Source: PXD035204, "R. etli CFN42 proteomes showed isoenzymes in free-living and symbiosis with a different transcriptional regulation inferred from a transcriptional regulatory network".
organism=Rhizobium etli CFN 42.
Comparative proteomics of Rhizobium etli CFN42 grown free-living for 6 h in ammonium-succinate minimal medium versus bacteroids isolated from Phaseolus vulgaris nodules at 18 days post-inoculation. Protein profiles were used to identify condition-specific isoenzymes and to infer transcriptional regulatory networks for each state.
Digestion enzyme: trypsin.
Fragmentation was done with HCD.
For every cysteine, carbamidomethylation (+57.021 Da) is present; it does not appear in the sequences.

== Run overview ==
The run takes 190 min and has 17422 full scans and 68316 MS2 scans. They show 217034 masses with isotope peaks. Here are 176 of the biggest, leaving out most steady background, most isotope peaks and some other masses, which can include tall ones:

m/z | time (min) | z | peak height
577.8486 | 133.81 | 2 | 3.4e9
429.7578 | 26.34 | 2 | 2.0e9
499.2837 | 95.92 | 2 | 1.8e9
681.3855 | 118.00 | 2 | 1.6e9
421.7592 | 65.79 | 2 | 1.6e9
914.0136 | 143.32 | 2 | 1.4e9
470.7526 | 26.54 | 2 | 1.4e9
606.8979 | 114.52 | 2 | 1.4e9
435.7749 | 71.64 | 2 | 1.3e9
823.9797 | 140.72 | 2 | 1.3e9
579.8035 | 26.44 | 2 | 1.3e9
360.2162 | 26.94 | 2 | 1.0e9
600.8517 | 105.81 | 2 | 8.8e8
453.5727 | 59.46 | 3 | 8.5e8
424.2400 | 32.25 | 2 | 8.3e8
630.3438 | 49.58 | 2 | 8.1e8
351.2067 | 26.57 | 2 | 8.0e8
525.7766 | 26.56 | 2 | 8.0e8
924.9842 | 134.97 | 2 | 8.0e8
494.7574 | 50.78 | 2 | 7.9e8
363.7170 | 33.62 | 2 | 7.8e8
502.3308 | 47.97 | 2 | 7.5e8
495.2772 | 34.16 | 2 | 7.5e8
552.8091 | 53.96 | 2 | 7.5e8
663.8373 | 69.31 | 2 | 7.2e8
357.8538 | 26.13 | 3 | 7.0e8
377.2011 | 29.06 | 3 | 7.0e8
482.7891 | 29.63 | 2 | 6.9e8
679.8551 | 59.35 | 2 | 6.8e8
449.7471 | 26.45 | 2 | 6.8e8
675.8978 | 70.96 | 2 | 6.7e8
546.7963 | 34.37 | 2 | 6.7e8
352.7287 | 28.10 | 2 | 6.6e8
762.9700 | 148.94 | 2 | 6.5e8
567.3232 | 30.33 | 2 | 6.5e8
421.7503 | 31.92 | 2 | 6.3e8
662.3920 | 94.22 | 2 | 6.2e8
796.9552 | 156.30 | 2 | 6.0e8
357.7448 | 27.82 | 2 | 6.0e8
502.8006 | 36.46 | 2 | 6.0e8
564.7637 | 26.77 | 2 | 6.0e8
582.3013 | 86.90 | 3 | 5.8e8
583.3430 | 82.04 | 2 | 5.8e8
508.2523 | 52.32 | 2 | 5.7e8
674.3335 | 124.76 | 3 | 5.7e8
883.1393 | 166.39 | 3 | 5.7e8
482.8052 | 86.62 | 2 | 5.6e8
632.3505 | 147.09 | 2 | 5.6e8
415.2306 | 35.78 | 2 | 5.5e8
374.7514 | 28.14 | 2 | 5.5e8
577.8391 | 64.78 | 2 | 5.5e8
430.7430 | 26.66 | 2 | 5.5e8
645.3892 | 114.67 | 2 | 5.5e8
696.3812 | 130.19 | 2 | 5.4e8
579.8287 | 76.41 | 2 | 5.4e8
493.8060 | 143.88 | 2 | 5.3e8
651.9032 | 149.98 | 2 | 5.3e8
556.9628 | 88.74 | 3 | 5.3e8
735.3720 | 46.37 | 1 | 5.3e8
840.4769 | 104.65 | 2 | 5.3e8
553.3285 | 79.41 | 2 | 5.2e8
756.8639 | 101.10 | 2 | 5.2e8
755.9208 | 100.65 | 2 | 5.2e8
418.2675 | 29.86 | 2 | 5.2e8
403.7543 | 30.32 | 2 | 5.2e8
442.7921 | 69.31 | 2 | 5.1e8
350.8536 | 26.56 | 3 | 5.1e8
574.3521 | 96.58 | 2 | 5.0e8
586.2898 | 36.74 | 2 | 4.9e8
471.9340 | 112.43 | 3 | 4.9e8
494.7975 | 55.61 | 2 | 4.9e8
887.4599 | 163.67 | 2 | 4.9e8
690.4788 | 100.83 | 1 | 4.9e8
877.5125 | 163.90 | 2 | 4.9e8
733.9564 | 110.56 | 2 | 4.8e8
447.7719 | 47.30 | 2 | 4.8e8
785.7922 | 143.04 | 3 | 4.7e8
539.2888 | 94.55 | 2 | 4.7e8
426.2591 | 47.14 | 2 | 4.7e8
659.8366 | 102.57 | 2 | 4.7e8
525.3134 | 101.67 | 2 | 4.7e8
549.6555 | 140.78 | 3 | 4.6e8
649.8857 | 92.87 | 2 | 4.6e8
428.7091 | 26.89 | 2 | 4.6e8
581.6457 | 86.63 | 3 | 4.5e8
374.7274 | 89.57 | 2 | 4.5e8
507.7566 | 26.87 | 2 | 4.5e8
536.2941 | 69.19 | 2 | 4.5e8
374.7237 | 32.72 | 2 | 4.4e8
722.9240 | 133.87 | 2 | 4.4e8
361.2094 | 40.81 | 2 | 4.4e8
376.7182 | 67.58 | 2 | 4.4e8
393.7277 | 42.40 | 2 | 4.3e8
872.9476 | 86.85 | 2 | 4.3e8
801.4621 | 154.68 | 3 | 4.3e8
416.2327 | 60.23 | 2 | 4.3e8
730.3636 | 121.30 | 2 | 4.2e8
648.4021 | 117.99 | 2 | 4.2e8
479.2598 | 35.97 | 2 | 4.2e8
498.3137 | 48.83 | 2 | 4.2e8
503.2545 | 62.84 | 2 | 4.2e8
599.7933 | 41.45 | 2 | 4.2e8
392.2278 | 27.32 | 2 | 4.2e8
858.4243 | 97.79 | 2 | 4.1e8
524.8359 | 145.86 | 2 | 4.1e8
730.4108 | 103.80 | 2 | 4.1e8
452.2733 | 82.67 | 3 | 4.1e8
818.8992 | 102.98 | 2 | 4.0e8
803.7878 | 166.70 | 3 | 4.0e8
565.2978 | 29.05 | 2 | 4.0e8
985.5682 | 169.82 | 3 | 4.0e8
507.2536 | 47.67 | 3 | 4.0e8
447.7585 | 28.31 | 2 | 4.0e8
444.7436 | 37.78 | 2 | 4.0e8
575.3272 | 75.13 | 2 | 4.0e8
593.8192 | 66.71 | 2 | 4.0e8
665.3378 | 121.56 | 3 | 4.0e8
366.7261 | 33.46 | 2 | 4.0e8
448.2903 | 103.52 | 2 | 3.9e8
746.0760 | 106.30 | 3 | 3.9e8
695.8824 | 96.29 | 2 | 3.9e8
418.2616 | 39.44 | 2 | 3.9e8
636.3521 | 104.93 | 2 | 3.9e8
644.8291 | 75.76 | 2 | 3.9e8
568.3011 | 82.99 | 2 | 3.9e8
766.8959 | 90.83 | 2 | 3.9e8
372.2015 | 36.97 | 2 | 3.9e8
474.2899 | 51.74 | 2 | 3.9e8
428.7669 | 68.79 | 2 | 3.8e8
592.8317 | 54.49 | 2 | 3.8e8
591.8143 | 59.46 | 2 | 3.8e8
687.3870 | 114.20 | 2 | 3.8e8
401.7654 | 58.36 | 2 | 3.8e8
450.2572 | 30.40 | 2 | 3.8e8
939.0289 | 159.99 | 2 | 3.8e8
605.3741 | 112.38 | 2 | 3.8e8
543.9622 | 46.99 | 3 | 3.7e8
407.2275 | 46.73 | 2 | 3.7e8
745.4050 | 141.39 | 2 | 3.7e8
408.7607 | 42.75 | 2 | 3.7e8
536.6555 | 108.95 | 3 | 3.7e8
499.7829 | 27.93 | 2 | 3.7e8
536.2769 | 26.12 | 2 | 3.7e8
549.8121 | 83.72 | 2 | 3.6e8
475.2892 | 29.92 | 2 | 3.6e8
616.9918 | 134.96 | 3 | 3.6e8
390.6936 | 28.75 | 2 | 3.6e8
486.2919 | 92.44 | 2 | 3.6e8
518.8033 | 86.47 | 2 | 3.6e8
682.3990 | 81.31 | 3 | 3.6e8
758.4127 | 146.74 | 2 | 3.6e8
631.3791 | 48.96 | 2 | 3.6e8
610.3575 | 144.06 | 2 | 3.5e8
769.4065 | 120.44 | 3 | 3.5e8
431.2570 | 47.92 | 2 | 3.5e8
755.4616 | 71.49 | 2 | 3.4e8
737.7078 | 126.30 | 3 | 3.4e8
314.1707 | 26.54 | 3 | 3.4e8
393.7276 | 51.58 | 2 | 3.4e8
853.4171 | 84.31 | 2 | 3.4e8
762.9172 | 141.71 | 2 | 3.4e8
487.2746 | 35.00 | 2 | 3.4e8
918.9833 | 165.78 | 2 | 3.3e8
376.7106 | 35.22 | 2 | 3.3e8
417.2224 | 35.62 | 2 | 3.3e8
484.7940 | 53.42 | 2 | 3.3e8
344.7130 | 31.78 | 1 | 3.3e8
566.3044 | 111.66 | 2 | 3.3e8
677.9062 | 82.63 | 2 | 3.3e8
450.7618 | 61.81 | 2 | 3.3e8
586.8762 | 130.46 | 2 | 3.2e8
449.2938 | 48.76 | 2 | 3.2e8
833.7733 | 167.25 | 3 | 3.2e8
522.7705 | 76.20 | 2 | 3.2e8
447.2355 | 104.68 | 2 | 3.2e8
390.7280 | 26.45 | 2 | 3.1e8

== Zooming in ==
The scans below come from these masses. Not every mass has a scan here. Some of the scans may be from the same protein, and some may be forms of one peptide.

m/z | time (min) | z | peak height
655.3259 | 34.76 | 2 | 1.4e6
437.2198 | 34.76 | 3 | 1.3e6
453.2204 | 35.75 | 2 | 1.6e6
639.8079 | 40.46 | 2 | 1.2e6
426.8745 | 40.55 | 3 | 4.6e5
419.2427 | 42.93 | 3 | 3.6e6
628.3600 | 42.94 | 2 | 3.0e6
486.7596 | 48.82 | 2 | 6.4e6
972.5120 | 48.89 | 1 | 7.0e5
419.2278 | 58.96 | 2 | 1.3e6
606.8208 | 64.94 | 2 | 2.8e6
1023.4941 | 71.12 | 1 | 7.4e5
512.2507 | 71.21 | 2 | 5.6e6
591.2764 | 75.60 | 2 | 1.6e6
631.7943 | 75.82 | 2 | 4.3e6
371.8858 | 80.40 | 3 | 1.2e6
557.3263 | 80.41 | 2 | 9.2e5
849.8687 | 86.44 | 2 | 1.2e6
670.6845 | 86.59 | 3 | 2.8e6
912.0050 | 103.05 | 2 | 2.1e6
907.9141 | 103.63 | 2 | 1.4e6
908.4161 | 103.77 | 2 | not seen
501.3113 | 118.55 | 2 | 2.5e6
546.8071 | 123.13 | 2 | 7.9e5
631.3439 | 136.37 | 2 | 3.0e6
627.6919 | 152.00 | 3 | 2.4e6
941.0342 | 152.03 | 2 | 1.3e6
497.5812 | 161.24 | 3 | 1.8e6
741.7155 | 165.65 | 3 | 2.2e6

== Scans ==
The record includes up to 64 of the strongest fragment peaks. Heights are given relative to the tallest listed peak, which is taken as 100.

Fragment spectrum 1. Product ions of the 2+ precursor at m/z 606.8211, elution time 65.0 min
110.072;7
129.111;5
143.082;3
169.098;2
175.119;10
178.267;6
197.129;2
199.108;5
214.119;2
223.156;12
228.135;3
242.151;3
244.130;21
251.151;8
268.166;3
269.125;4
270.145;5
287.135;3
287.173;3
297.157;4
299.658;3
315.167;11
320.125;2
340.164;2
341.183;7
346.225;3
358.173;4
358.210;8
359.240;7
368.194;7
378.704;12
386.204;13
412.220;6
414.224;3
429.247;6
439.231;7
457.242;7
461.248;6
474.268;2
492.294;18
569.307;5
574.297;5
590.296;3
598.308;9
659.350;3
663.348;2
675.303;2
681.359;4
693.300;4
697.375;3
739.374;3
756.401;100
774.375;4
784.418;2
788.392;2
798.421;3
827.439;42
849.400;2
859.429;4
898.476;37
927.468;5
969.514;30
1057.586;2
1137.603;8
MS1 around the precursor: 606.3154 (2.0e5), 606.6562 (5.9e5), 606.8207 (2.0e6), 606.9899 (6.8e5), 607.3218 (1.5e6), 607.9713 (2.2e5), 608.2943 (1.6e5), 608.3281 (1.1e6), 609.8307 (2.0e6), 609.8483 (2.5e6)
Ions assigned: 175.119 -> y1+ +R, 359.240 -> y3+ +AL, 474.268 -> y4+ +D, 659.350 -> y6+ +NA, 756.401 -> y7+ +P, 378.704 -> y7++, 827.439 -> y8+ +A, 414.224 -> y8++, 898.476 -> y9+ +A, 969.514 -> y10+ +A, 244.130 -> b3+ +SGV, 315.167 -> b4+ +A, 386.204 -> b5+ +A, 457.242 -> b6+ +A, 739.374 -> b9+ +PNA, 297.157 -> b4-H2O+, 368.194 -> b5-H2O+, 439.231 -> b6-H2O+, 287.173 -> a4+, 358.210 -> a5+, 429.247 -> a6+, 598.308 -> prec-NH3++, 143.082 -> internal-AA, 169.098 -> internal-AP, 214.119 -> internal-AAA, 228.135 -> internal-GVA, 242.151 -> internal-VAA
Candidate peptides:
  SGVAAAPNADALR 0.99

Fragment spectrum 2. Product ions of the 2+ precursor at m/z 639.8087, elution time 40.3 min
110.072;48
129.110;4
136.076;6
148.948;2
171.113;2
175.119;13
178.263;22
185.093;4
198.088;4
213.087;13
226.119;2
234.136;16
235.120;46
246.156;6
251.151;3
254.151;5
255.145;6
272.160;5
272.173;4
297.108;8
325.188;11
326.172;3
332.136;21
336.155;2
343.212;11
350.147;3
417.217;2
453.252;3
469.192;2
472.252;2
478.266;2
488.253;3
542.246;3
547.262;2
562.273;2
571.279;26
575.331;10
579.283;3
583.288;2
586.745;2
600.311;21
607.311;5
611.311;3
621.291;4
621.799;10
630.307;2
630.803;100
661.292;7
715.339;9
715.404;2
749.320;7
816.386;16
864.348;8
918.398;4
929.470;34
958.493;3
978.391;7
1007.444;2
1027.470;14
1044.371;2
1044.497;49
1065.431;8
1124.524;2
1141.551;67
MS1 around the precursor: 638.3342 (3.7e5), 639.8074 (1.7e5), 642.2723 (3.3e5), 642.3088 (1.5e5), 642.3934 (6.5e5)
Ions assigned: 175.119 -> y1+ +R, 272.173 -> y2+ +P, 343.212 -> y3+ +A, 472.252 -> y4+ +E, 600.311 -> y5+ +Q, 715.339 -> y6+ +D, 816.386 -> y7+ +T, 929.470 -> y8+ +L, 1044.497 -> y9+ +D, 1141.551 -> y10+ +P, 571.279 -> y10++, 235.120 -> b2+ +HP, 350.147 -> b3+ +D, 1007.444 -> b9+, 255.145 -> y2-NH3+, 583.288 -> y5-NH3+, 1027.470 -> y9-NH3+, 1124.524 -> y10-NH3+, 562.273 -> y10-H2O++, 332.136 -> b3-H2O+, 661.292 -> b6-H2O+, 918.398 -> b8-H2O+, 630.803 -> prec-H2O++, 185.093 -> internal-PD-CO, 213.087 -> internal-PD, 326.172 -> internal-PDL, 542.246 -> internal-PDLTD, 110.072 -> immonium H
Candidate peptides:
  HPDLTDQEAPR 0.99

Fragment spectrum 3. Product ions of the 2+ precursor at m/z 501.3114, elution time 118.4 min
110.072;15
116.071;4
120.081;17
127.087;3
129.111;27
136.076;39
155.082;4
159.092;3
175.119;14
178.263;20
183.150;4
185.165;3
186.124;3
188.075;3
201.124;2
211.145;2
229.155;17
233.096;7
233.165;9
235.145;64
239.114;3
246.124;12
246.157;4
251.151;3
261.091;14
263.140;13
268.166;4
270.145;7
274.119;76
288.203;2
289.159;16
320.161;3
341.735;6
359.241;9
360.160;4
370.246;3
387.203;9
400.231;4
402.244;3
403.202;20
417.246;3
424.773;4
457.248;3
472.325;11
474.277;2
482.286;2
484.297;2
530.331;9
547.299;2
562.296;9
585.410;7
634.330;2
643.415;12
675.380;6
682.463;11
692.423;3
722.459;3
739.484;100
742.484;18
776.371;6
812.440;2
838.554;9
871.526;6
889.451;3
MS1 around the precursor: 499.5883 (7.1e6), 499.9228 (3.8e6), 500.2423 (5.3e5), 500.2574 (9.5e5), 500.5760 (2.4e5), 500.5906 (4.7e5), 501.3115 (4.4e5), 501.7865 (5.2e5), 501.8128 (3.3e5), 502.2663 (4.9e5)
Ions assigned: 175.119 -> y1+ +R, 246.157 -> y2+ +A, 359.241 -> y3+ +L, 472.325 -> y4+ +L, 585.410 -> y5+ +L, 682.463 -> y6+ +P, 341.735 -> y6++, 739.484 -> y7+ +G, 370.246 -> y7++, 838.554 -> y8+ +V, 263.140 -> b2+ +YV, 320.161 -> b3+ +G, 722.459 -> y7-NH3+, 235.145 -> a2+, 127.087 -> internal-GP-CO, 155.082 -> internal-GP, 183.150 -> internal-PL-CO, 211.145 -> internal-PL, 268.166 -> internal-GPL, 136.076 -> immonium Y
Candidate peptides:
  YVGPLLLAR 0.99

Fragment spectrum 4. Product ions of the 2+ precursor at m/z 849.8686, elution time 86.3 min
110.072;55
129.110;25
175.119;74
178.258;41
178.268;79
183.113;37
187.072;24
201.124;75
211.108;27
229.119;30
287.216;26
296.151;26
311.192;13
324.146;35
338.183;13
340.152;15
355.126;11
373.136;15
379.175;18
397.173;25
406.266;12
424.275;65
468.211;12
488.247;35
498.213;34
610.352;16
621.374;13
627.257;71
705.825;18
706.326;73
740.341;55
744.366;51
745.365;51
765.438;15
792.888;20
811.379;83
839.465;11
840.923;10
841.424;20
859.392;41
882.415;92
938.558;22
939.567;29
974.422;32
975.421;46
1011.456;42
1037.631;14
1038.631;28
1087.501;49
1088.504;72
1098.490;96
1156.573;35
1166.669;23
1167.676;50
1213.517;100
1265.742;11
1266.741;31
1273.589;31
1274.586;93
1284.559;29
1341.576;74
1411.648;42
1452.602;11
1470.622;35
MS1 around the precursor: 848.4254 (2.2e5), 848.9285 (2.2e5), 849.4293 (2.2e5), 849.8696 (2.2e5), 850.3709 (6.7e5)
Ions assigned: 175.119 -> y1+ +R, 338.183 -> y2+ +Y, 498.213 -> y3+ +C, 627.257 -> y4+ +E, 740.341 -> y5+ +I, 811.379 -> y6+ +A, 882.415 -> y7+ +A, 1011.456 -> y8+ +E, 1098.490 -> y9+ +S, 1213.517 -> y10+ +D, 1284.559 -> y11+ +A, 1341.576 -> y12+ +G, 1470.622 -> y13+ +E, 229.119 -> b2+ +EV, 1452.602 -> y13-H2O+, 211.108 -> b2-H2O+, 340.152 -> b3-H2O+, 397.173 -> b4-H2O+, 468.211 -> b5-H2O+, 201.124 -> a2+, 187.072 -> internal-EG, 373.136 -> internal-EGAD
Candidate peptides:
  EVEGADSEAAIECYR 0.99

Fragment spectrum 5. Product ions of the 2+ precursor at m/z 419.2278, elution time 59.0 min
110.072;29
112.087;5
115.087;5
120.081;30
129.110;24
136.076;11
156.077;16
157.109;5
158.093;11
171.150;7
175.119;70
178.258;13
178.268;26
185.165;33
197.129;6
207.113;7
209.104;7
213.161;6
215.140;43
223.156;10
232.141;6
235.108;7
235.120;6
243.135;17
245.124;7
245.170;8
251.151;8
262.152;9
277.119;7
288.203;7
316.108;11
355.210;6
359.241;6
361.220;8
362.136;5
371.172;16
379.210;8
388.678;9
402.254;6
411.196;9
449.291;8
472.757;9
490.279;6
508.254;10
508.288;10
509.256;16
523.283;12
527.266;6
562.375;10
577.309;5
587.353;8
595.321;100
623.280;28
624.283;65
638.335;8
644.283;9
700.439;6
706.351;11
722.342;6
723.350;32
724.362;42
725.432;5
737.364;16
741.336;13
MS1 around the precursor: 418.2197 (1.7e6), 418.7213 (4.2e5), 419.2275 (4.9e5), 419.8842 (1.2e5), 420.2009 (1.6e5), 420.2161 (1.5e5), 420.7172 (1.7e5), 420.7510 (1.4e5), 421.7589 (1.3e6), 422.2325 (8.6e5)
Ions assigned: 175.119 -> y1+ +R, 262.152 -> y2+ +S, 361.220 -> y3+ +V, 508.288 -> y4+ +F, 595.321 -> y5+ +S, 724.362 -> y6+ +E, 243.135 -> b2+ +LE, 157.109 -> y1-H2O+, 158.093 -> y1-NH3+, 245.124 -> y2-NH3+, 490.279 -> y4-H2O+, 577.309 -> y5-H2O+, 706.351 -> y6-H2O+, 215.140 -> a2+, 112.087 -> immonium R-NH3, 120.081 -> immonium F
Candidate peptides:
  LESFVSR 0.98

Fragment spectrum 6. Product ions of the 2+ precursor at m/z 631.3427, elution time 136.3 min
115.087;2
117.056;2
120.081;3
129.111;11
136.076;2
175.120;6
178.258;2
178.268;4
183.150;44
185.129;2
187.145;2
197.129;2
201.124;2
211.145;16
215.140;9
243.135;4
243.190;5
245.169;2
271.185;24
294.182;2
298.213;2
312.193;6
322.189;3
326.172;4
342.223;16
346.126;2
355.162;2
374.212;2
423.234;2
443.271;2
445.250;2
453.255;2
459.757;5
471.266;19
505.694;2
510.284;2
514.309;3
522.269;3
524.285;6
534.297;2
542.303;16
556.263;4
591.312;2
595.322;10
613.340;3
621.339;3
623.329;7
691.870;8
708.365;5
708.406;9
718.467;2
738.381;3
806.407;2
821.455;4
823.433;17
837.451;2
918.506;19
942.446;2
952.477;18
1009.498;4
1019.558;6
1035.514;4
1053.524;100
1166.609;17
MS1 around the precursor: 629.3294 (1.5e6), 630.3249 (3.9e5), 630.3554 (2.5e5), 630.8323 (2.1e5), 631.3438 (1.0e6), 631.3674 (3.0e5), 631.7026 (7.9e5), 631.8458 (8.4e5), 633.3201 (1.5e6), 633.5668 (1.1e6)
Ions assigned: 175.120 -> y1+ +R, 322.189 -> y2+ +F, 522.269 -> y4+ +AE, 621.339 -> y5+ +V, 708.365 -> y6+ +S, 821.455 -> y7+ +L, 918.506 -> y8+ +P, 459.757 -> y8++, 1019.558 -> y9+ +T, 510.284 -> y9++, 243.135 -> b2+ +EI, 326.172 -> b3-H2O+, 215.140 -> a2+, 120.081 -> immonium F
Candidate peptides:
  EITPLSVAEFR 0.99

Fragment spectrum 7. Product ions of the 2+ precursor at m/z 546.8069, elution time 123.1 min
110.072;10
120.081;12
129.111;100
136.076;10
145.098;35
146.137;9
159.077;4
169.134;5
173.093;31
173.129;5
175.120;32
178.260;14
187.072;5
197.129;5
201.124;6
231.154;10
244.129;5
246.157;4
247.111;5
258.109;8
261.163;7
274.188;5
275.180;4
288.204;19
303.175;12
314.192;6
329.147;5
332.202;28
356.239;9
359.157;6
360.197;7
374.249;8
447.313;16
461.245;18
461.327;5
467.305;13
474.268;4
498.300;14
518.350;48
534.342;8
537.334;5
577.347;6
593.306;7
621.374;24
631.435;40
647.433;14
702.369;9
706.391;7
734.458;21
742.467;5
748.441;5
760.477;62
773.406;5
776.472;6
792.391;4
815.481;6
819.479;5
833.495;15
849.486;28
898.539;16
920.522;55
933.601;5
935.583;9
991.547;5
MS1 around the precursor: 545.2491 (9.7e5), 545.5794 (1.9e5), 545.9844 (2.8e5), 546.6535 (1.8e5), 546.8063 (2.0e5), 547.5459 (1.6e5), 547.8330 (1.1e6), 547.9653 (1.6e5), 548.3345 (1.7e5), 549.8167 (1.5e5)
Ions assigned: 175.120 -> y1+ +R, 288.204 -> y2+ +I, 534.342 -> y4+ +FV, 621.374 -> y5+ +S, 734.458 -> y6+ +L, 849.486 -> y7+ +D, 920.522 -> y8+ +A, 173.093 -> b2+ +TA, 244.129 -> b3+ +A, 359.157 -> b4+ +D, 145.098 -> a2+, 258.109 -> internal-AAD, 120.081 -> immonium F
Candidate peptides:
  TAADLSFVIR 0.99

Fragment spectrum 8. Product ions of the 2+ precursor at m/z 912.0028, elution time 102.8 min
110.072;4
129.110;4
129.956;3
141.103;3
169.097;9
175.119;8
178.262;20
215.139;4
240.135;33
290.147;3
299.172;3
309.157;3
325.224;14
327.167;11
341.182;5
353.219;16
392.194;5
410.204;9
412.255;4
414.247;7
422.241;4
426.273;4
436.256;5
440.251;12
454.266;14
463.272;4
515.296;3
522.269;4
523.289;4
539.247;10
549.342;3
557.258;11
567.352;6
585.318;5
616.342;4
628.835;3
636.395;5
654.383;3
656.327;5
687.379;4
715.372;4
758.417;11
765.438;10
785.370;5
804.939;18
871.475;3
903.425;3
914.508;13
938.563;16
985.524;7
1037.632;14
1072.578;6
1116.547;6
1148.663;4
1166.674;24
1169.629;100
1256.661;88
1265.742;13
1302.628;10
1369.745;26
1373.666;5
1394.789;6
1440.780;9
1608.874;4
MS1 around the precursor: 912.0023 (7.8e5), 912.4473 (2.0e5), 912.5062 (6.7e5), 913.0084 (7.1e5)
Ions assigned: 175.119 -> y1+ +R, 414.247 -> y4+ +PAA, 515.296 -> y5+ +T, 616.342 -> y6+ +T, 687.379 -> y7+ +A, 758.417 -> y8+ +A, 914.508 -> y10+ +GV, 1072.578 -> y12+ +SA, 1169.629 -> y13+ +P, 585.318 -> y13++, 1256.661 -> y14+ +S, 628.835 -> y14++, 1369.745 -> y15+ +I, 1440.780 -> y16+ +A, 1608.874 -> y18+ +PA, 804.939 -> y18++, 215.139 -> b2+ +IT, 454.266 -> b5+ +PAA, 567.352 -> b6+ +I, 654.383 -> b7+ +S, 436.256 -> b5-H2O+, 549.342 -> b6-H2O+, 426.273 -> a5+, 141.103 -> internal-PA-CO, 169.097 -> internal-PA, 240.135 -> internal-PAA, 299.172 -> internal-AGVA, 341.182 -> internal-TPAA, 353.219 -> internal-PAAI, 440.251 -> internal-PAAIS
Candidate peptides:
  ITPAAISPSAGVAATTPAAR 0.99

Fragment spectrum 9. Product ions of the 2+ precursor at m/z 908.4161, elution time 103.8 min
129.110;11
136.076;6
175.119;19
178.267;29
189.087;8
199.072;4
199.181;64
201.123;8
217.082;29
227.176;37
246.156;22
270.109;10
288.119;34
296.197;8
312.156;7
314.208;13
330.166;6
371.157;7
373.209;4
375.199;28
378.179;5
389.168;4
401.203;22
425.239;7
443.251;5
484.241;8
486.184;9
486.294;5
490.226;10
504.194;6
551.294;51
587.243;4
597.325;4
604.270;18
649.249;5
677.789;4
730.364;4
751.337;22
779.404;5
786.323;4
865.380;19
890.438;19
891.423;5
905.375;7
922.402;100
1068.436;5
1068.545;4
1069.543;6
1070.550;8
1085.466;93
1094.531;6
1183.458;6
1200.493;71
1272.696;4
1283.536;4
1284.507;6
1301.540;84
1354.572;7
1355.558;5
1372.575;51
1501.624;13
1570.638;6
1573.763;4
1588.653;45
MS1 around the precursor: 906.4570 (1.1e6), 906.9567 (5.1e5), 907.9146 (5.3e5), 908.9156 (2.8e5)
Ions assigned: 175.119 -> y1+ +R, 246.156 -> y2+ +A, 375.199 -> y3+ +E, 490.226 -> y4+ +D, 604.270 -> y5+ +N, 751.337 -> y6+ +F, 865.380 -> y7+ +N, 922.402 -> y8+ +G, 1085.466 -> y9+ +Y, 1200.493 -> y10+ +D, 1301.540 -> y11+ +T, 1372.575 -> y12+ +A, 1501.624 -> y13+ +E, 1588.653 -> y14+ +S, 227.176 -> b2+ +IL, 314.208 -> b3+ +S, 443.251 -> b4+ +E, 730.364 -> b7+ +ATD, 587.243 -> y5-NH3+, 905.375 -> y8-NH3+, 1068.436 -> y9-NH3+, 1183.458 -> y10-NH3+, 1283.536 -> y11-H2O+, 1284.507 -> y11-NH3+, 1354.572 -> y12-H2O+, 1355.558 -> y12-NH3+, 677.789 -> y12-H2O++, 1570.638 -> y14-H2O+, 786.323 -> y14-NH3++, 296.197 -> b3-H2O+, 425.239 -> b4-H2O+, 597.325 -> b6-H2O+, 199.181 -> a2+, 189.087 -> internal-SE-CO, 199.072 -> internal-SE-H2O, 201.123 -> internal-LS, 217.082 -> internal-SE, 270.109 -> internal-SEA-H2O, 288.119 -> internal-SEA, 312.156 -> internal-LSE-H2O, 330.166 -> internal-LSE, 389.168 -> internal-SEAT, 401.203 -> internal-LSEA, 136.076 -> immonium Y
Candidate peptides:
  ILSEATDYGNFNDEAR at M+1 0.99

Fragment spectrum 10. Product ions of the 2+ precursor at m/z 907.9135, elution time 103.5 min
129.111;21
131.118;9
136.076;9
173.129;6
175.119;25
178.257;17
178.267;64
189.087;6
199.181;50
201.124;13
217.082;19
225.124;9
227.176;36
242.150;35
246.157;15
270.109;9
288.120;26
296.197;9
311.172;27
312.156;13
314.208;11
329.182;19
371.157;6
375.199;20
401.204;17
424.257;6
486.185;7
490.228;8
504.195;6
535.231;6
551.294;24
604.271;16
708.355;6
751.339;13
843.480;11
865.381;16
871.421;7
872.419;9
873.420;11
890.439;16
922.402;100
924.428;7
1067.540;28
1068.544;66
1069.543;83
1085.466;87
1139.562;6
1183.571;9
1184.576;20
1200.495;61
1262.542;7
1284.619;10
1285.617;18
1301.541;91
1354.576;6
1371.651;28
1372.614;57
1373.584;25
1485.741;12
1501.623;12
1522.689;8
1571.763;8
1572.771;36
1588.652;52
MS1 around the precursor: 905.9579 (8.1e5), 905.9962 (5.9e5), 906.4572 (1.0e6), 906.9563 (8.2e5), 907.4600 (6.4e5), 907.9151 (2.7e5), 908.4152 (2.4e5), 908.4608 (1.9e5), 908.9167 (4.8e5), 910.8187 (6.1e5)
Ions assigned: 175.119 -> y1+ +R, 246.157 -> y2+ +A, 375.199 -> y3+ +E, 490.228 -> y4+ +D, 604.271 -> y5+ +N, 751.339 -> y6+ +F, 865.381 -> y7+ +N, 922.402 -> y8+ +G, 1085.466 -> y9+ +Y, 1200.495 -> y10+ +D, 1301.541 -> y11+ +T, 1501.623 -> y13+ +EA, 1588.652 -> y14+ +S, 227.176 -> b2+ +IL, 314.208 -> b3+ +S, 1354.576 -> y12-H2O+, 296.197 -> b3-H2O+, 199.181 -> a2+, 173.129 -> internal-LS-CO, 189.087 -> internal-SE-CO, 201.124 -> internal-LS, 217.082 -> internal-SE, 270.109 -> internal-SEA-H2O, 288.120 -> internal-SEA, 401.204 -> internal-LSEA, 136.076 -> immonium Y
Candidate peptides:
  ILSEATDYGNFNDEAR 0.99

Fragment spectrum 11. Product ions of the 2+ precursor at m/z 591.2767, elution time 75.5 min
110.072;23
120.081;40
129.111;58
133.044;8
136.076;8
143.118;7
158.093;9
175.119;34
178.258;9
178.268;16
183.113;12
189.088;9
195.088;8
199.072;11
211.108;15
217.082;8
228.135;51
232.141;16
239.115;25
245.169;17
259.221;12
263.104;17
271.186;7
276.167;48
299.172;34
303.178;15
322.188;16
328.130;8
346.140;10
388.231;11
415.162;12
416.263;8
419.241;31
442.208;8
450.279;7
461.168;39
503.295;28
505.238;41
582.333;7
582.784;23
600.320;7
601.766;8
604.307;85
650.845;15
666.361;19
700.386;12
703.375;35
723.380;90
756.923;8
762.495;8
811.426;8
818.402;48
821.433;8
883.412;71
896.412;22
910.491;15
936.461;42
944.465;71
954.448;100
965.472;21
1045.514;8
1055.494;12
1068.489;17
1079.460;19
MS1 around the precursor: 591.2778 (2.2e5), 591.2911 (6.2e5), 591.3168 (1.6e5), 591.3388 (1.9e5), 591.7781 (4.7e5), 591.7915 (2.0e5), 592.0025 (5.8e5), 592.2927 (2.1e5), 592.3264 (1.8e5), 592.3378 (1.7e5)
Ions assigned: 175.119 -> y1+ +R, 276.167 -> y2+ +T, 505.238 -> y4+ +ND, 604.307 -> y5+ +V, 703.375 -> y6+ +V, 818.402 -> y7+ +D, 965.472 -> y8+ +F, 217.082 -> b2+ +ES, 158.093 -> y1-NH3+, 199.072 -> b2-H2O+, 346.140 -> b3-H2O+, 461.168 -> b4-H2O+, 189.088 -> a2+, 120.081 -> immonium F
Candidate peptides:
  ESFDVVNDTR 0.99
Further peaks fit a co-eluting peptide: LNACGYSLGAR (2+, m/z 591.29): 228.135 -> b2+, 299.172 -> b3+, 303.178 -> y3+, 416.263 -> y4+, 503.295 -> y5+, 666.361 -> y6+, 723.380 -> y7+, 883.412 -> y8+, 954.448 -> y9+, 1068.489 -> y10+

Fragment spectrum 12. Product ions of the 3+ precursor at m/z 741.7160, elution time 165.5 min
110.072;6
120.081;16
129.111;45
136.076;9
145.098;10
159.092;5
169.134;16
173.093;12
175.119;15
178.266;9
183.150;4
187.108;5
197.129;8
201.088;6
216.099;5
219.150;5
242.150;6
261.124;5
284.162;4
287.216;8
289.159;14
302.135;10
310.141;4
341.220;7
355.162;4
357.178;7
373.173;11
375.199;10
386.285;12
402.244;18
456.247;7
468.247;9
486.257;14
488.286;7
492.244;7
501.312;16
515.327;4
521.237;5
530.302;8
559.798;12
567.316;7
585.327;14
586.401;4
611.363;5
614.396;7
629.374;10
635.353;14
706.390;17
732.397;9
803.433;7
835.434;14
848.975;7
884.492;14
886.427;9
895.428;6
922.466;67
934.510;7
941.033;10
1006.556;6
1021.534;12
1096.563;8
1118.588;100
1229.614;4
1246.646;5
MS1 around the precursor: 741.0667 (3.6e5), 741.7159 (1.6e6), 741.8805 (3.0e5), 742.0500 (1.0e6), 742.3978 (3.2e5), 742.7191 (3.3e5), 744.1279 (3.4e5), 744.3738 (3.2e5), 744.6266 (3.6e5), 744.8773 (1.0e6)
Ions assigned: 175.119 -> y1+ +R, 375.199 -> y3+ +AE, 488.286 -> y4+ +L, 635.353 -> y5+ +F, 706.390 -> y6+ +A, 835.434 -> y7+ +E, 922.466 -> y8+ +S, 1021.534 -> y9+ +V, 1118.588 -> y10+ +P, 559.798 -> y10++, 1246.646 -> y11+ +Q, 173.093 -> b2+ +TA, 302.135 -> b3+ +E, 373.173 -> b4+ +A, 486.257 -> b5+ +L, 585.327 -> b6+ +V, 732.397 -> b7+ +F, 803.433 -> b8+ +A, 1229.614 -> y11-NH3+, 355.162 -> b4-H2O+, 468.247 -> b5-H2O+, 567.316 -> b6-H2O+, 145.098 -> a2+, 169.134 -> internal-PV-CO, 187.108 -> internal-VS, 197.129 -> internal-PV, 201.088 -> internal-AE, 216.099 -> internal-SQ, 284.162 -> internal-PVS, 120.081 -> immonium F
Candidate peptides:
  TAEALVFASSQPVSEAFLAER 0.99

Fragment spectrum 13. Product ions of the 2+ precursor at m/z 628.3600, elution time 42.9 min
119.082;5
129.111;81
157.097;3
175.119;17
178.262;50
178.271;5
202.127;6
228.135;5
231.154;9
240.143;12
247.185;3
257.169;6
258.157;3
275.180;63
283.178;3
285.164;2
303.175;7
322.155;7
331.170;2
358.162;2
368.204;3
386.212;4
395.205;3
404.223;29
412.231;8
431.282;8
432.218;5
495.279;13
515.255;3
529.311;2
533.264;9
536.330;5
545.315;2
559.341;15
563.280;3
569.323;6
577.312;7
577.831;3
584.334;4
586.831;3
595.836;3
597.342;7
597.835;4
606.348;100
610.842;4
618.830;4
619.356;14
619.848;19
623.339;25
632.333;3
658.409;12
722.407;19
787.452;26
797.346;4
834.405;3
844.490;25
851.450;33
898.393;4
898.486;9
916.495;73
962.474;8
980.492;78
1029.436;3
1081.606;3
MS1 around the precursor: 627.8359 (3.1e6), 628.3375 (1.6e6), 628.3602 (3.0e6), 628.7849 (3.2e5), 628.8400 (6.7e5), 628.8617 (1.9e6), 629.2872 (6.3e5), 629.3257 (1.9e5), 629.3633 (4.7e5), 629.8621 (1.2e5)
Ions assigned: 175.119 -> y1+ +R, 844.490 -> y8+, 529.311 -> y10++ +GR, 577.831 -> y11++ +P, 412.231 -> b4+, 1081.606 -> b11+, 258.157 -> y2-H2O+, 569.323 -> y11-NH3++, 395.205 -> b4-NH3+, 228.135 -> a3+, 619.356 -> prec-H2O++, 619.848 -> prec-NH3++
Candidate peptides:
  TPGRPVTLGTTR 0.90

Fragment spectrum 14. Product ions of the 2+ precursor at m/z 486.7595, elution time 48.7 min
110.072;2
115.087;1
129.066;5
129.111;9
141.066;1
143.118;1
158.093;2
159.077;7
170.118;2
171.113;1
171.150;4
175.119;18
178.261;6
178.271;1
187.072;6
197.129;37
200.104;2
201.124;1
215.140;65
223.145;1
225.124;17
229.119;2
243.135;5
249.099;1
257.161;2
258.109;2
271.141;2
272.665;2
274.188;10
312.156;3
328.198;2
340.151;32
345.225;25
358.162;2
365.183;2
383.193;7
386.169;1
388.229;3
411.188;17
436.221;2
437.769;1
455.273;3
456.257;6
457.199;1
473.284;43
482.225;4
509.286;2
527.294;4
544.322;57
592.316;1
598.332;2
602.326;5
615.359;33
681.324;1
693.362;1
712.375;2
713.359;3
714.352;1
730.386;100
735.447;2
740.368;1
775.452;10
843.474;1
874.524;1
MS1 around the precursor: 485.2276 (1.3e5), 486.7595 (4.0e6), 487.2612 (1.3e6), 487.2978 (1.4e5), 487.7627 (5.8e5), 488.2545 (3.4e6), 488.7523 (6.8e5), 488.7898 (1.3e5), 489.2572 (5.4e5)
Ions assigned: 175.119 -> y1+ +R, 274.188 -> y2+ +V, 345.225 -> y3+ +A, 473.284 -> y4+ +Q, 544.322 -> y5+ +A, 272.665 -> y5++, 615.359 -> y6+ +A, 730.386 -> y7+ +D, 843.474 -> y8+ +I, 243.135 -> b2+ +EI, 358.162 -> b3+ +D, 158.093 -> y1-NH3+, 257.161 -> y2-NH3+, 328.198 -> y3-NH3+, 455.273 -> y4-H2O+, 456.257 -> y4-NH3+, 527.294 -> y5-NH3+, 598.332 -> y6-NH3+, 712.375 -> y7-H2O+, 713.359 -> y7-NH3+, 225.124 -> b2-H2O+, 340.151 -> b3-H2O+, 411.188 -> b4-H2O+, 482.225 -> b5-H2O+, 681.324 -> b7-H2O+, 215.140 -> a2+, 143.118 -> internal-AV-CO, 159.077 -> internal-DA-CO, 171.113 -> internal-AV, 187.072 -> internal-DA, 200.104 -> internal-AQ, 201.124 -> internal-ID-CO, 229.119 -> internal-ID, 258.109 -> internal-DAA, 271.141 -> internal-AAQ, 386.169 -> internal-DAAQ
Candidate peptides:
  EIDAAQAVR 0.99

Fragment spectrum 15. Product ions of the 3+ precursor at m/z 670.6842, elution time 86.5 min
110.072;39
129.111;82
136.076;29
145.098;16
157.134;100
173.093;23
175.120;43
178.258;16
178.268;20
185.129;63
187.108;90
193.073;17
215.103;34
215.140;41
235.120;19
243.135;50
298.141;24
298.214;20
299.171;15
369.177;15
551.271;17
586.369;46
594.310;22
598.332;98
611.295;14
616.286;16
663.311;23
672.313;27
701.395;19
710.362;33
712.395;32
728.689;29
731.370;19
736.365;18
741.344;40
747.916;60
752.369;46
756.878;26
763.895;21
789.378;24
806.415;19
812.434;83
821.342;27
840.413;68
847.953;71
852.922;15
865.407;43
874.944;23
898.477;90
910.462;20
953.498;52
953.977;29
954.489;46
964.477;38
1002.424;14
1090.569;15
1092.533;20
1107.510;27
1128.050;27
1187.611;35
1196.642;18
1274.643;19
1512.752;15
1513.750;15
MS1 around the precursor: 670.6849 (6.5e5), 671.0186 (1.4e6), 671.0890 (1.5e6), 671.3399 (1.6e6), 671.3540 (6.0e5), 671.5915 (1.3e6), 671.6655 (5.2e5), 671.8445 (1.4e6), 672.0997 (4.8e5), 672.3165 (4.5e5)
Ions assigned: 175.120 -> y1+ +R, 586.369 -> y6+, 701.395 -> y7+ +D, 1196.642 -> y12+, 712.395 -> y14++ +AR, 747.916 -> y15++ +A, 812.434 -> y16++ +E, 847.953 -> y17++ +A, 898.477 -> y18++ +T, 215.103 -> b2+ +DV, 298.141 -> b3-H2O+, 369.177 -> b4-H2O+, 187.108 -> a2+
Candidate peptides:
  DVTAEAARPAAQQDGAILGR 0.99
Further peaks fit a co-eluting peptide: ALLEAGGYSAHVHTSPHLVNWHER (4+, m/z 671.09): 185.129 -> b2+, 298.214 -> b3+, 741.344 -> y5+, 840.413 -> y6+, 953.498 -> y7+, 1187.611 -> y9+, 1274.643 -> y10+, 1512.752 -> y12+

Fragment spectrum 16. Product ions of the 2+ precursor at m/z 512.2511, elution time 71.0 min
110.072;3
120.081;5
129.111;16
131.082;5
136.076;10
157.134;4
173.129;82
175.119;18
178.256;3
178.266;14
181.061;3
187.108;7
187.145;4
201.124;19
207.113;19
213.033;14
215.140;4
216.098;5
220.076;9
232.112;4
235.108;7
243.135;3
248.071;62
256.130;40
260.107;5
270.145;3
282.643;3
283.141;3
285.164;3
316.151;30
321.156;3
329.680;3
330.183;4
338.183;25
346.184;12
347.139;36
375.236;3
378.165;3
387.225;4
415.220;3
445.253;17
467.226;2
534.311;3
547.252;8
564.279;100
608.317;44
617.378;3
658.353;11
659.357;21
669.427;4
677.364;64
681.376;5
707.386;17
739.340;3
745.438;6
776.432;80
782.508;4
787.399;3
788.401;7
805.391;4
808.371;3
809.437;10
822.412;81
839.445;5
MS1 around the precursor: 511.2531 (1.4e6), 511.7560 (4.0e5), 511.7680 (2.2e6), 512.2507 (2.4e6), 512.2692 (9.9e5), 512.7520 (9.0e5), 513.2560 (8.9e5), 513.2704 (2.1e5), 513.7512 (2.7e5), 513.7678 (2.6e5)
Ions assigned: 175.119 -> y1+ +R, 338.183 -> y2+ +Y, 467.226 -> y3+ +E, 564.279 -> y4+ +P, 282.643 -> y4++, 677.364 -> y5+ +L, 776.432 -> y6+ +V, 248.071 -> b2+ +SC, 347.139 -> b3+ +V, 321.156 -> y2-NH3+, 547.252 -> y4-NH3+, 659.357 -> y5-H2O+, 330.183 -> y5-H2O++, 220.076 -> a2+, 232.112 -> internal-CV-CO, 260.107 -> internal-CV, 136.076 -> immonium Y
Candidate peptides:
  SCVLPEYR 0.99

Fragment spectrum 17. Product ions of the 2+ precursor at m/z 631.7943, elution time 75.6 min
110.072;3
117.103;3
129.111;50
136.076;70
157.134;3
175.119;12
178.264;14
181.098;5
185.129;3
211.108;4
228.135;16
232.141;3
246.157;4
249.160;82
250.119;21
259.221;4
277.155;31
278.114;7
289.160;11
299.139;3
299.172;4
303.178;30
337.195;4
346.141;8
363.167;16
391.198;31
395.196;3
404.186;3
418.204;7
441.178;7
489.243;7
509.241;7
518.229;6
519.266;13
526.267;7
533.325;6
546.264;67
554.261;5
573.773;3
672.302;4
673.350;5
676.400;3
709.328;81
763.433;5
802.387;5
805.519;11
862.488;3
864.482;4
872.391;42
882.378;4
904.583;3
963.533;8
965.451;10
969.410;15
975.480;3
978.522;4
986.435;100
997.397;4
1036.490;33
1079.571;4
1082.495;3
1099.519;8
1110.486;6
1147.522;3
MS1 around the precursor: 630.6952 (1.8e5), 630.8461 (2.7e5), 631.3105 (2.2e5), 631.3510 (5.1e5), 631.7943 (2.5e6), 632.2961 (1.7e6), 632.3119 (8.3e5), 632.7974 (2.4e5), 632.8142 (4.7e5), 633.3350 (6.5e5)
Ions assigned: 175.119 -> y1+ +R, 232.141 -> y2+ +G, 303.178 -> y3+ +A, 418.204 -> y4+ +D, 489.243 -> y5+ +A, 546.264 -> y6+ +G, 709.328 -> y7+ +Y, 872.391 -> y8+ +Y, 986.435 -> y9+ +N, 1099.519 -> y10+ +L, 277.155 -> b2+ +YL, 391.198 -> b3+ +N, 554.261 -> b4+ +Y, 969.410 -> y9-NH3+, 1082.495 -> y10-NH3+, 249.160 -> a2+, 526.267 -> a4+, 228.135 -> internal-LN, 250.119 -> internal-NY-CO, 278.114 -> internal-NY, 441.178 -> internal-NYY, 136.076 -> immonium Y
Candidate peptides:
  YLNYYGADAGR 0.99

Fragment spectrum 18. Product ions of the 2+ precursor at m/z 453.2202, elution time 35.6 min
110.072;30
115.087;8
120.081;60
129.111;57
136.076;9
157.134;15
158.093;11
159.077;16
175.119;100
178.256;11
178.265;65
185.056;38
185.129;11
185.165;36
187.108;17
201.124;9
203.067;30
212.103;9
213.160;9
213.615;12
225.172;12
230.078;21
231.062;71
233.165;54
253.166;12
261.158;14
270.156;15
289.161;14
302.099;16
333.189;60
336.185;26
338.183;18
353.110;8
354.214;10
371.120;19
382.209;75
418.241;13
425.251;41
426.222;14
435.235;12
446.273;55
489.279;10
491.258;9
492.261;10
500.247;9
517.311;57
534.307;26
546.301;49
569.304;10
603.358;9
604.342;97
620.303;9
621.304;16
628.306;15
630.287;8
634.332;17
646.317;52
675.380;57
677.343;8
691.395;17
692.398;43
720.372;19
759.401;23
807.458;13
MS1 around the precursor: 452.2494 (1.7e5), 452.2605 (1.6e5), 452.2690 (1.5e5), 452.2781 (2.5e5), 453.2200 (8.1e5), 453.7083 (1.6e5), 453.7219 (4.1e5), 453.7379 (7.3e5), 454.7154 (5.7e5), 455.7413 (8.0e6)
Ions assigned: 175.119 -> y1+ +R, 333.189 -> y3+ +GT, 446.273 -> y4+ +I, 517.311 -> y5+ +A, 604.342 -> y6+ +S, 675.380 -> y7+ +A, 231.062 -> b2+ +DD, 302.099 -> b3+ +A, 158.093 -> y1-NH3+, 371.120 -> b4-H2O+, 203.067 -> a2+
Candidate peptides:
  DDASAIGTR 0.99

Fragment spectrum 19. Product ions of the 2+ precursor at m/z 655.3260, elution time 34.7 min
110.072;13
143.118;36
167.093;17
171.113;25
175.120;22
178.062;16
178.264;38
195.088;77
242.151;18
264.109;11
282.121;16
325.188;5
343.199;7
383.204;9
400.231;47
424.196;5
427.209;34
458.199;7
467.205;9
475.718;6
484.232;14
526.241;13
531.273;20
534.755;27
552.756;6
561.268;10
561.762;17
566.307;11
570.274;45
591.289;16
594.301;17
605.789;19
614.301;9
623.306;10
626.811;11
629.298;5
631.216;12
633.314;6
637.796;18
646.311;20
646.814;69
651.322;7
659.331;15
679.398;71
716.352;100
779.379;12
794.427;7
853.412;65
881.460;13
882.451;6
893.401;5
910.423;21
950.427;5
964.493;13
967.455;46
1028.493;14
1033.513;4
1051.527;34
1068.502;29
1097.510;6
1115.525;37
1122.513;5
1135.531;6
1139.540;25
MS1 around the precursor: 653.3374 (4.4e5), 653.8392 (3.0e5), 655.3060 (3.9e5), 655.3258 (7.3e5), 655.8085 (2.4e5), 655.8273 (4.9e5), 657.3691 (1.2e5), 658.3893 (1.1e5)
Ions assigned: 175.120 -> y1+ +R, 400.231 -> y3+ +PQ, 531.273 -> y4+ +M, 659.331 -> y5+ +Q, 716.352 -> y6+ +G, 853.412 -> y7+ +H, 427.209 -> y7++, 967.455 -> y8+ +N, 484.232 -> y8++, 1068.502 -> y9+ +T, 534.755 -> y9++, 1139.540 -> y10+ +A, 570.274 -> y10++, 626.811 -> y11++ +I, 171.113 -> b2+ +GI, 242.151 -> b3+ +A, 343.199 -> b4+ +T, 594.301 -> b6+ +NH, 651.322 -> b7+ +G, 779.379 -> b8+ +Q, 910.423 -> b9+ +M, 1135.531 -> b11+ +PQ, 383.204 -> y3-NH3+, 950.427 -> y8-NH3+, 475.718 -> y8-NH3++, 526.241 -> y9-NH3++, 1122.513 -> y10-NH3+, 561.268 -> y10-H2O++, 561.762 -> y10-NH3++, 325.188 -> b4-H2O+, 633.314 -> b7-H2O+, 893.401 -> b9-NH3+, 143.118 -> a2+, 566.307 -> a6+, 646.814 -> prec-NH3++, 167.093 -> internal-HG-CO, 195.088 -> internal-HG, 424.196 -> internal-ATNH, 110.072 -> immonium H
Candidate peptides:
  GIATNHGQMPQR 0.99

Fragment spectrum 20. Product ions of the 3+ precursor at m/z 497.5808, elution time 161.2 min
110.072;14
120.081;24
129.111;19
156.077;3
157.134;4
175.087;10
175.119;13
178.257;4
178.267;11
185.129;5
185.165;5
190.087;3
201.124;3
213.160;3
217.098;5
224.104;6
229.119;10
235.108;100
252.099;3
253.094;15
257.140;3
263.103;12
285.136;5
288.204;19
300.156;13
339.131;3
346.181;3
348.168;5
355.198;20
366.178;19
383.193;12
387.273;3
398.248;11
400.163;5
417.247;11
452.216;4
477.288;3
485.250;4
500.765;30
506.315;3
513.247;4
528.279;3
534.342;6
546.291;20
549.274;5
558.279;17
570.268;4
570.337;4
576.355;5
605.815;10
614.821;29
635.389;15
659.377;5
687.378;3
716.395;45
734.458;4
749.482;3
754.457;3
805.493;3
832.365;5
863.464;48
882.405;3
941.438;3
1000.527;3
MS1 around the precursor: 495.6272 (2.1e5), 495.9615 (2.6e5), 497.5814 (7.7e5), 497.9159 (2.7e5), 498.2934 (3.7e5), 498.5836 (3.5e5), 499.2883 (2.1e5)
Ions assigned: 175.119 -> y1+ +R, 288.204 -> y2+ +L, 417.247 -> y3+ +E, 546.291 -> y4+ +E, 659.377 -> y5+ +L, 716.395 -> y6+ +G, 863.464 -> y7+ +F, 1000.527 -> y8+ +H, 500.765 -> y8++, 558.279 -> y9++ +D, 614.821 -> y10++ +L, 263.103 -> b2+ +DF, 832.365 -> b7+, 528.279 -> y4-H2O+, 549.274 -> y9-H2O++, 605.815 -> y10-H2O++, 235.108 -> a2+, 201.124 -> internal-LD-CO, 229.119 -> internal-LD, 253.094 -> internal-DH, 257.140 -> internal-HF-CO, 285.136 -> internal-HF, 300.156 -> internal-GLE, 366.178 -> internal-LDH, 400.163 -> internal-DHF, 513.247 -> internal-FLDH, 110.072 -> immonium H, 120.081 -> immonium F
Candidate peptides:
  DFLDHFGLEELR 0.99

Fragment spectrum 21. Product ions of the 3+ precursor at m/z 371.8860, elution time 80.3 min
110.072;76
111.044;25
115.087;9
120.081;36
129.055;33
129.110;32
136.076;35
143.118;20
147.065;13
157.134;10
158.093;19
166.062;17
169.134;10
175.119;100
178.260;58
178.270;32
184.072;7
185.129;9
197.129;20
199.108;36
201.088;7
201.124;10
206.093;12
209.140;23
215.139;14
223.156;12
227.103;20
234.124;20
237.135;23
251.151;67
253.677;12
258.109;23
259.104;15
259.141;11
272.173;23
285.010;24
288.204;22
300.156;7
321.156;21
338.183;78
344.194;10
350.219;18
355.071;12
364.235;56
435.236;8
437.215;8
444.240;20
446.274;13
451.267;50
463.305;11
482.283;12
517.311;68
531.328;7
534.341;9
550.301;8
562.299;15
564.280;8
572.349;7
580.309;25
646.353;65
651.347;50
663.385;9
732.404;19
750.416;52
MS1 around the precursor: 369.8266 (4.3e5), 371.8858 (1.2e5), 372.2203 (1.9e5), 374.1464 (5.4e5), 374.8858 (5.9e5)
Ions assigned: 175.119 -> y1+ +R, 338.183 -> y2+ +Y, 451.267 -> y3+ +I, 580.309 -> y4+ +E, 651.347 -> y5+ +A, 750.416 -> y6+ +V, 444.240 -> y7++ +H, 364.235 -> b3+ +LLH, 463.305 -> b4+ +V, 534.341 -> b5+ +A, 663.385 -> b6+ +E, 158.093 -> y1-NH3+, 321.156 -> y2-NH3+, 562.299 -> y4-H2O+, 732.404 -> y6-H2O+, 435.236 -> y7-H2O++, 201.088 -> internal-AE, 209.140 -> internal-HV-CO, 223.156 -> internal-LH-CO, 237.135 -> internal-HV, 251.151 -> internal-LH, 300.156 -> internal-VAE, 350.219 -> internal-LHV, 437.215 -> internal-HVAE, 110.072 -> immonium H, 136.076 -> immonium Y
Candidate peptides:
  LLHVAEIYR 0.99

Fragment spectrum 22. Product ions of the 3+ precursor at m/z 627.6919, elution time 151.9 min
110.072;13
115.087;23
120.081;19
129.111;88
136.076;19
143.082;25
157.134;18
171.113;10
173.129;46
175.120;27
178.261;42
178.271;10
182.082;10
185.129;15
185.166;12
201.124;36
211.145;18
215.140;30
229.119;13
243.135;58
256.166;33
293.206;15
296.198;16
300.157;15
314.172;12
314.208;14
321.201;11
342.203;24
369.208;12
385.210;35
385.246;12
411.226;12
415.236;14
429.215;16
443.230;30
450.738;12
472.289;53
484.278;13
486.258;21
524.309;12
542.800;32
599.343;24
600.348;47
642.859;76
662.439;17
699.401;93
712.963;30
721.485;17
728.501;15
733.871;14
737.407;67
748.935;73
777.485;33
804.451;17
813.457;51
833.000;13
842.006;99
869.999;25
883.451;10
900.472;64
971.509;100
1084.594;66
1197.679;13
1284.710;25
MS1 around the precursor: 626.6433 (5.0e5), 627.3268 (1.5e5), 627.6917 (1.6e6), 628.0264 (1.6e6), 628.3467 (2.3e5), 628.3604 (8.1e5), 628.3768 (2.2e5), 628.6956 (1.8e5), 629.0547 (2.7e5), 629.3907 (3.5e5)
Ions assigned: 175.120 -> y1+ +R, 472.289 -> y4+ +PVT, 600.348 -> y5+ +Q, 737.407 -> y6+ +H, 369.208 -> y6++, 900.472 -> y7+ +Y, 450.738 -> y7++, 971.509 -> y8+ +A, 486.258 -> y8++, 1084.594 -> y9+ +I, 542.800 -> y9++, 1197.679 -> y10+ +I, 599.343 -> y10++, 1284.710 -> y11+ +S, 642.859 -> y11++, 699.401 -> y12++ +L, 748.935 -> y13++ +V, 813.457 -> y14++ +E, 869.999 -> y15++ +L, 143.082 -> b2+ +AA, 256.166 -> b3+ +L, 385.210 -> b4+ +E, 484.278 -> b5+ +V, 883.451 -> y7-NH3+, 804.451 -> y14-H2O++, 115.087 -> a2+, 157.134 -> internal-AL-CO, 173.129 -> internal-LS-CO, 185.129 -> internal-AL, 201.124 -> internal-LS, 215.140 -> internal-LE-CO, 229.119 -> internal-EV, 243.135 -> internal-LE, 296.198 -> internal-LSI-H2O, 314.172 -> internal-ALE, 314.208 -> internal-LSI, 342.203 -> internal-LEV, 385.246 -> internal-SIIA, 110.072 -> immonium H, 136.076 -> immonium Y
Candidate peptides:
  AALEVLSIIAYHQPVTR 0.99

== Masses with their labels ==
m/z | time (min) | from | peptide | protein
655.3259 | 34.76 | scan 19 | GIATNHGQMPQR | DNA helicase protein (Q2JZJ1)
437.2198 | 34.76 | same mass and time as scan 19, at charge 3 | GIATNHGQMPQR | DNA helicase protein (Q2JZJ1)
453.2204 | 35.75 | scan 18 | DDASAIGTR | DNA helicase protein (Q2JZJ1)
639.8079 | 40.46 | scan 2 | HPDLTDQEAPR | DNA helicase protein (Q2JZJ1)
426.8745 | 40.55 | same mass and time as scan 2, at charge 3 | HPDLTDQEAPR | DNA helicase protein (Q2JZJ1)
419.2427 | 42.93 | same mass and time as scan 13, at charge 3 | TPGRPVTLGTTR | Chromosome segregation/condensation ScpB-like protein (A0AAN1EJM1)
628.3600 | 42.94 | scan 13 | TPGRPVTLGTTR | Chromosome segregation/condensation ScpB-like protein (A0AAN1EJM1)
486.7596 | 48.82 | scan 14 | EIDAAQAVR | L-ornithine N(alpha)-acyltransferase (Q2KD74)
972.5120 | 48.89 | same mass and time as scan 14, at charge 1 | EIDAAQAVR | L-ornithine N(alpha)-acyltransferase (Q2KD74)
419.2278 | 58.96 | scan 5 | LESFVSR | DNA helicase protein (Q2JZJ1)
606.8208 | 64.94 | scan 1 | SGVAAAPNADALR | DNA helicase protein (Q2JZJ1)
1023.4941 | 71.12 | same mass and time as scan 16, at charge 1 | SCVLPEYR | L-ornithine N(alpha)-acyltransferase (Q2KD74)
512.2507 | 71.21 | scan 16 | SCVLPEYR | L-ornithine N(alpha)-acyltransferase (Q2KD74)
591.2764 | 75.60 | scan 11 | ESFDVVNDTR | DNA helicase protein (Q2JZJ1)
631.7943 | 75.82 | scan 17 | YLNYYGADAGR | L-ornithine N(alpha)-acyltransferase (Q2KD74)
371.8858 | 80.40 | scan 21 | LLHVAEIYR | DNA helicase protein (Q2JZJ1)
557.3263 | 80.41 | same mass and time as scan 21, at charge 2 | LLHVAEIYR | DNA helicase protein (Q2JZJ1)
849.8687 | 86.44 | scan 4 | EVEGADSEAAIECYR | DNA helicase protein (Q2JZJ1)
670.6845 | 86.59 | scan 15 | DVTAEAARPAAQQDGAILGR | L-ornithine N(alpha)-acyltransferase (Q2KD74)
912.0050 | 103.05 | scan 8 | ITPAAISPSAGVAATTPAAR | DNA helicase protein (Q2JZJ1)
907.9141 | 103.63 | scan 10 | ILSEATDYGNFNDEAR | DNA helicase protein (Q2JZJ1)
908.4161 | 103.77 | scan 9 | ILSEATDYGNFNDEAR at M+1 | DNA helicase protein (Q2JZJ1)
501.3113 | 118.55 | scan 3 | YVGPLLLAR | DNA helicase protein (Q2JZJ1)
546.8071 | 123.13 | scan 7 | TAADLSFVIR | Chromosome segregation/condensation ScpB-like protein (A0AAN1EJM1)
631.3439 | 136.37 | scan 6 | EITPLSVAEFR | DNA helicase protein (Q2JZJ1)
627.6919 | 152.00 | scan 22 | AALEVLSIIAYHQPVTR | Chromosome segregation/condensation ScpB-like protein (A0AAN1EJM1)
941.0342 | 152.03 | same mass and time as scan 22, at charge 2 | AALEVLSIIAYHQPVTR | Chromosome segregation/condensation ScpB-like protein (A0AAN1EJM1)
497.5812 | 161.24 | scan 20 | DFLDHFGLEELR | Chromosome segregation/condensation ScpB-like protein (A0AAN1EJM1)
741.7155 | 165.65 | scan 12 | TAEALVFASSQPVSEAFLAER | Chromosome segregation/condensation ScpB-like protein (A0AAN1EJM1)

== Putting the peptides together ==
- Scans 1, 2, 3, 4, 5, 6, 8, 9, 10, 11, 18, 19 and 21: 12 peptides of DNA helicase protein (RHE_PF00102, Q2JZJ1). These scans cover residues 65-88, 166-176, 403-411, 445-451, 483-491, 638-649, 691-711, 809-828, 931-946 and 990-1002 of its 1207 residues.
- Scans 7, 12, 13, 20 and 22: 5 peptides of Chromosome segregation/condensation ScpB-like protein (NXC12_CH01908, A0AAN1EJM1). These scans cover residues 26-46, 82-91, 103-119 and 152-175 of its 234 residues.
- Scans 14, 15, 16 and 17: 4 peptides of L-ornithine N(alpha)-acyltransferase (RHE_CH00390, Q2KD74). These scans cover residues 10-29, 43-51, 143-150 and 276-286 of its 289 residues.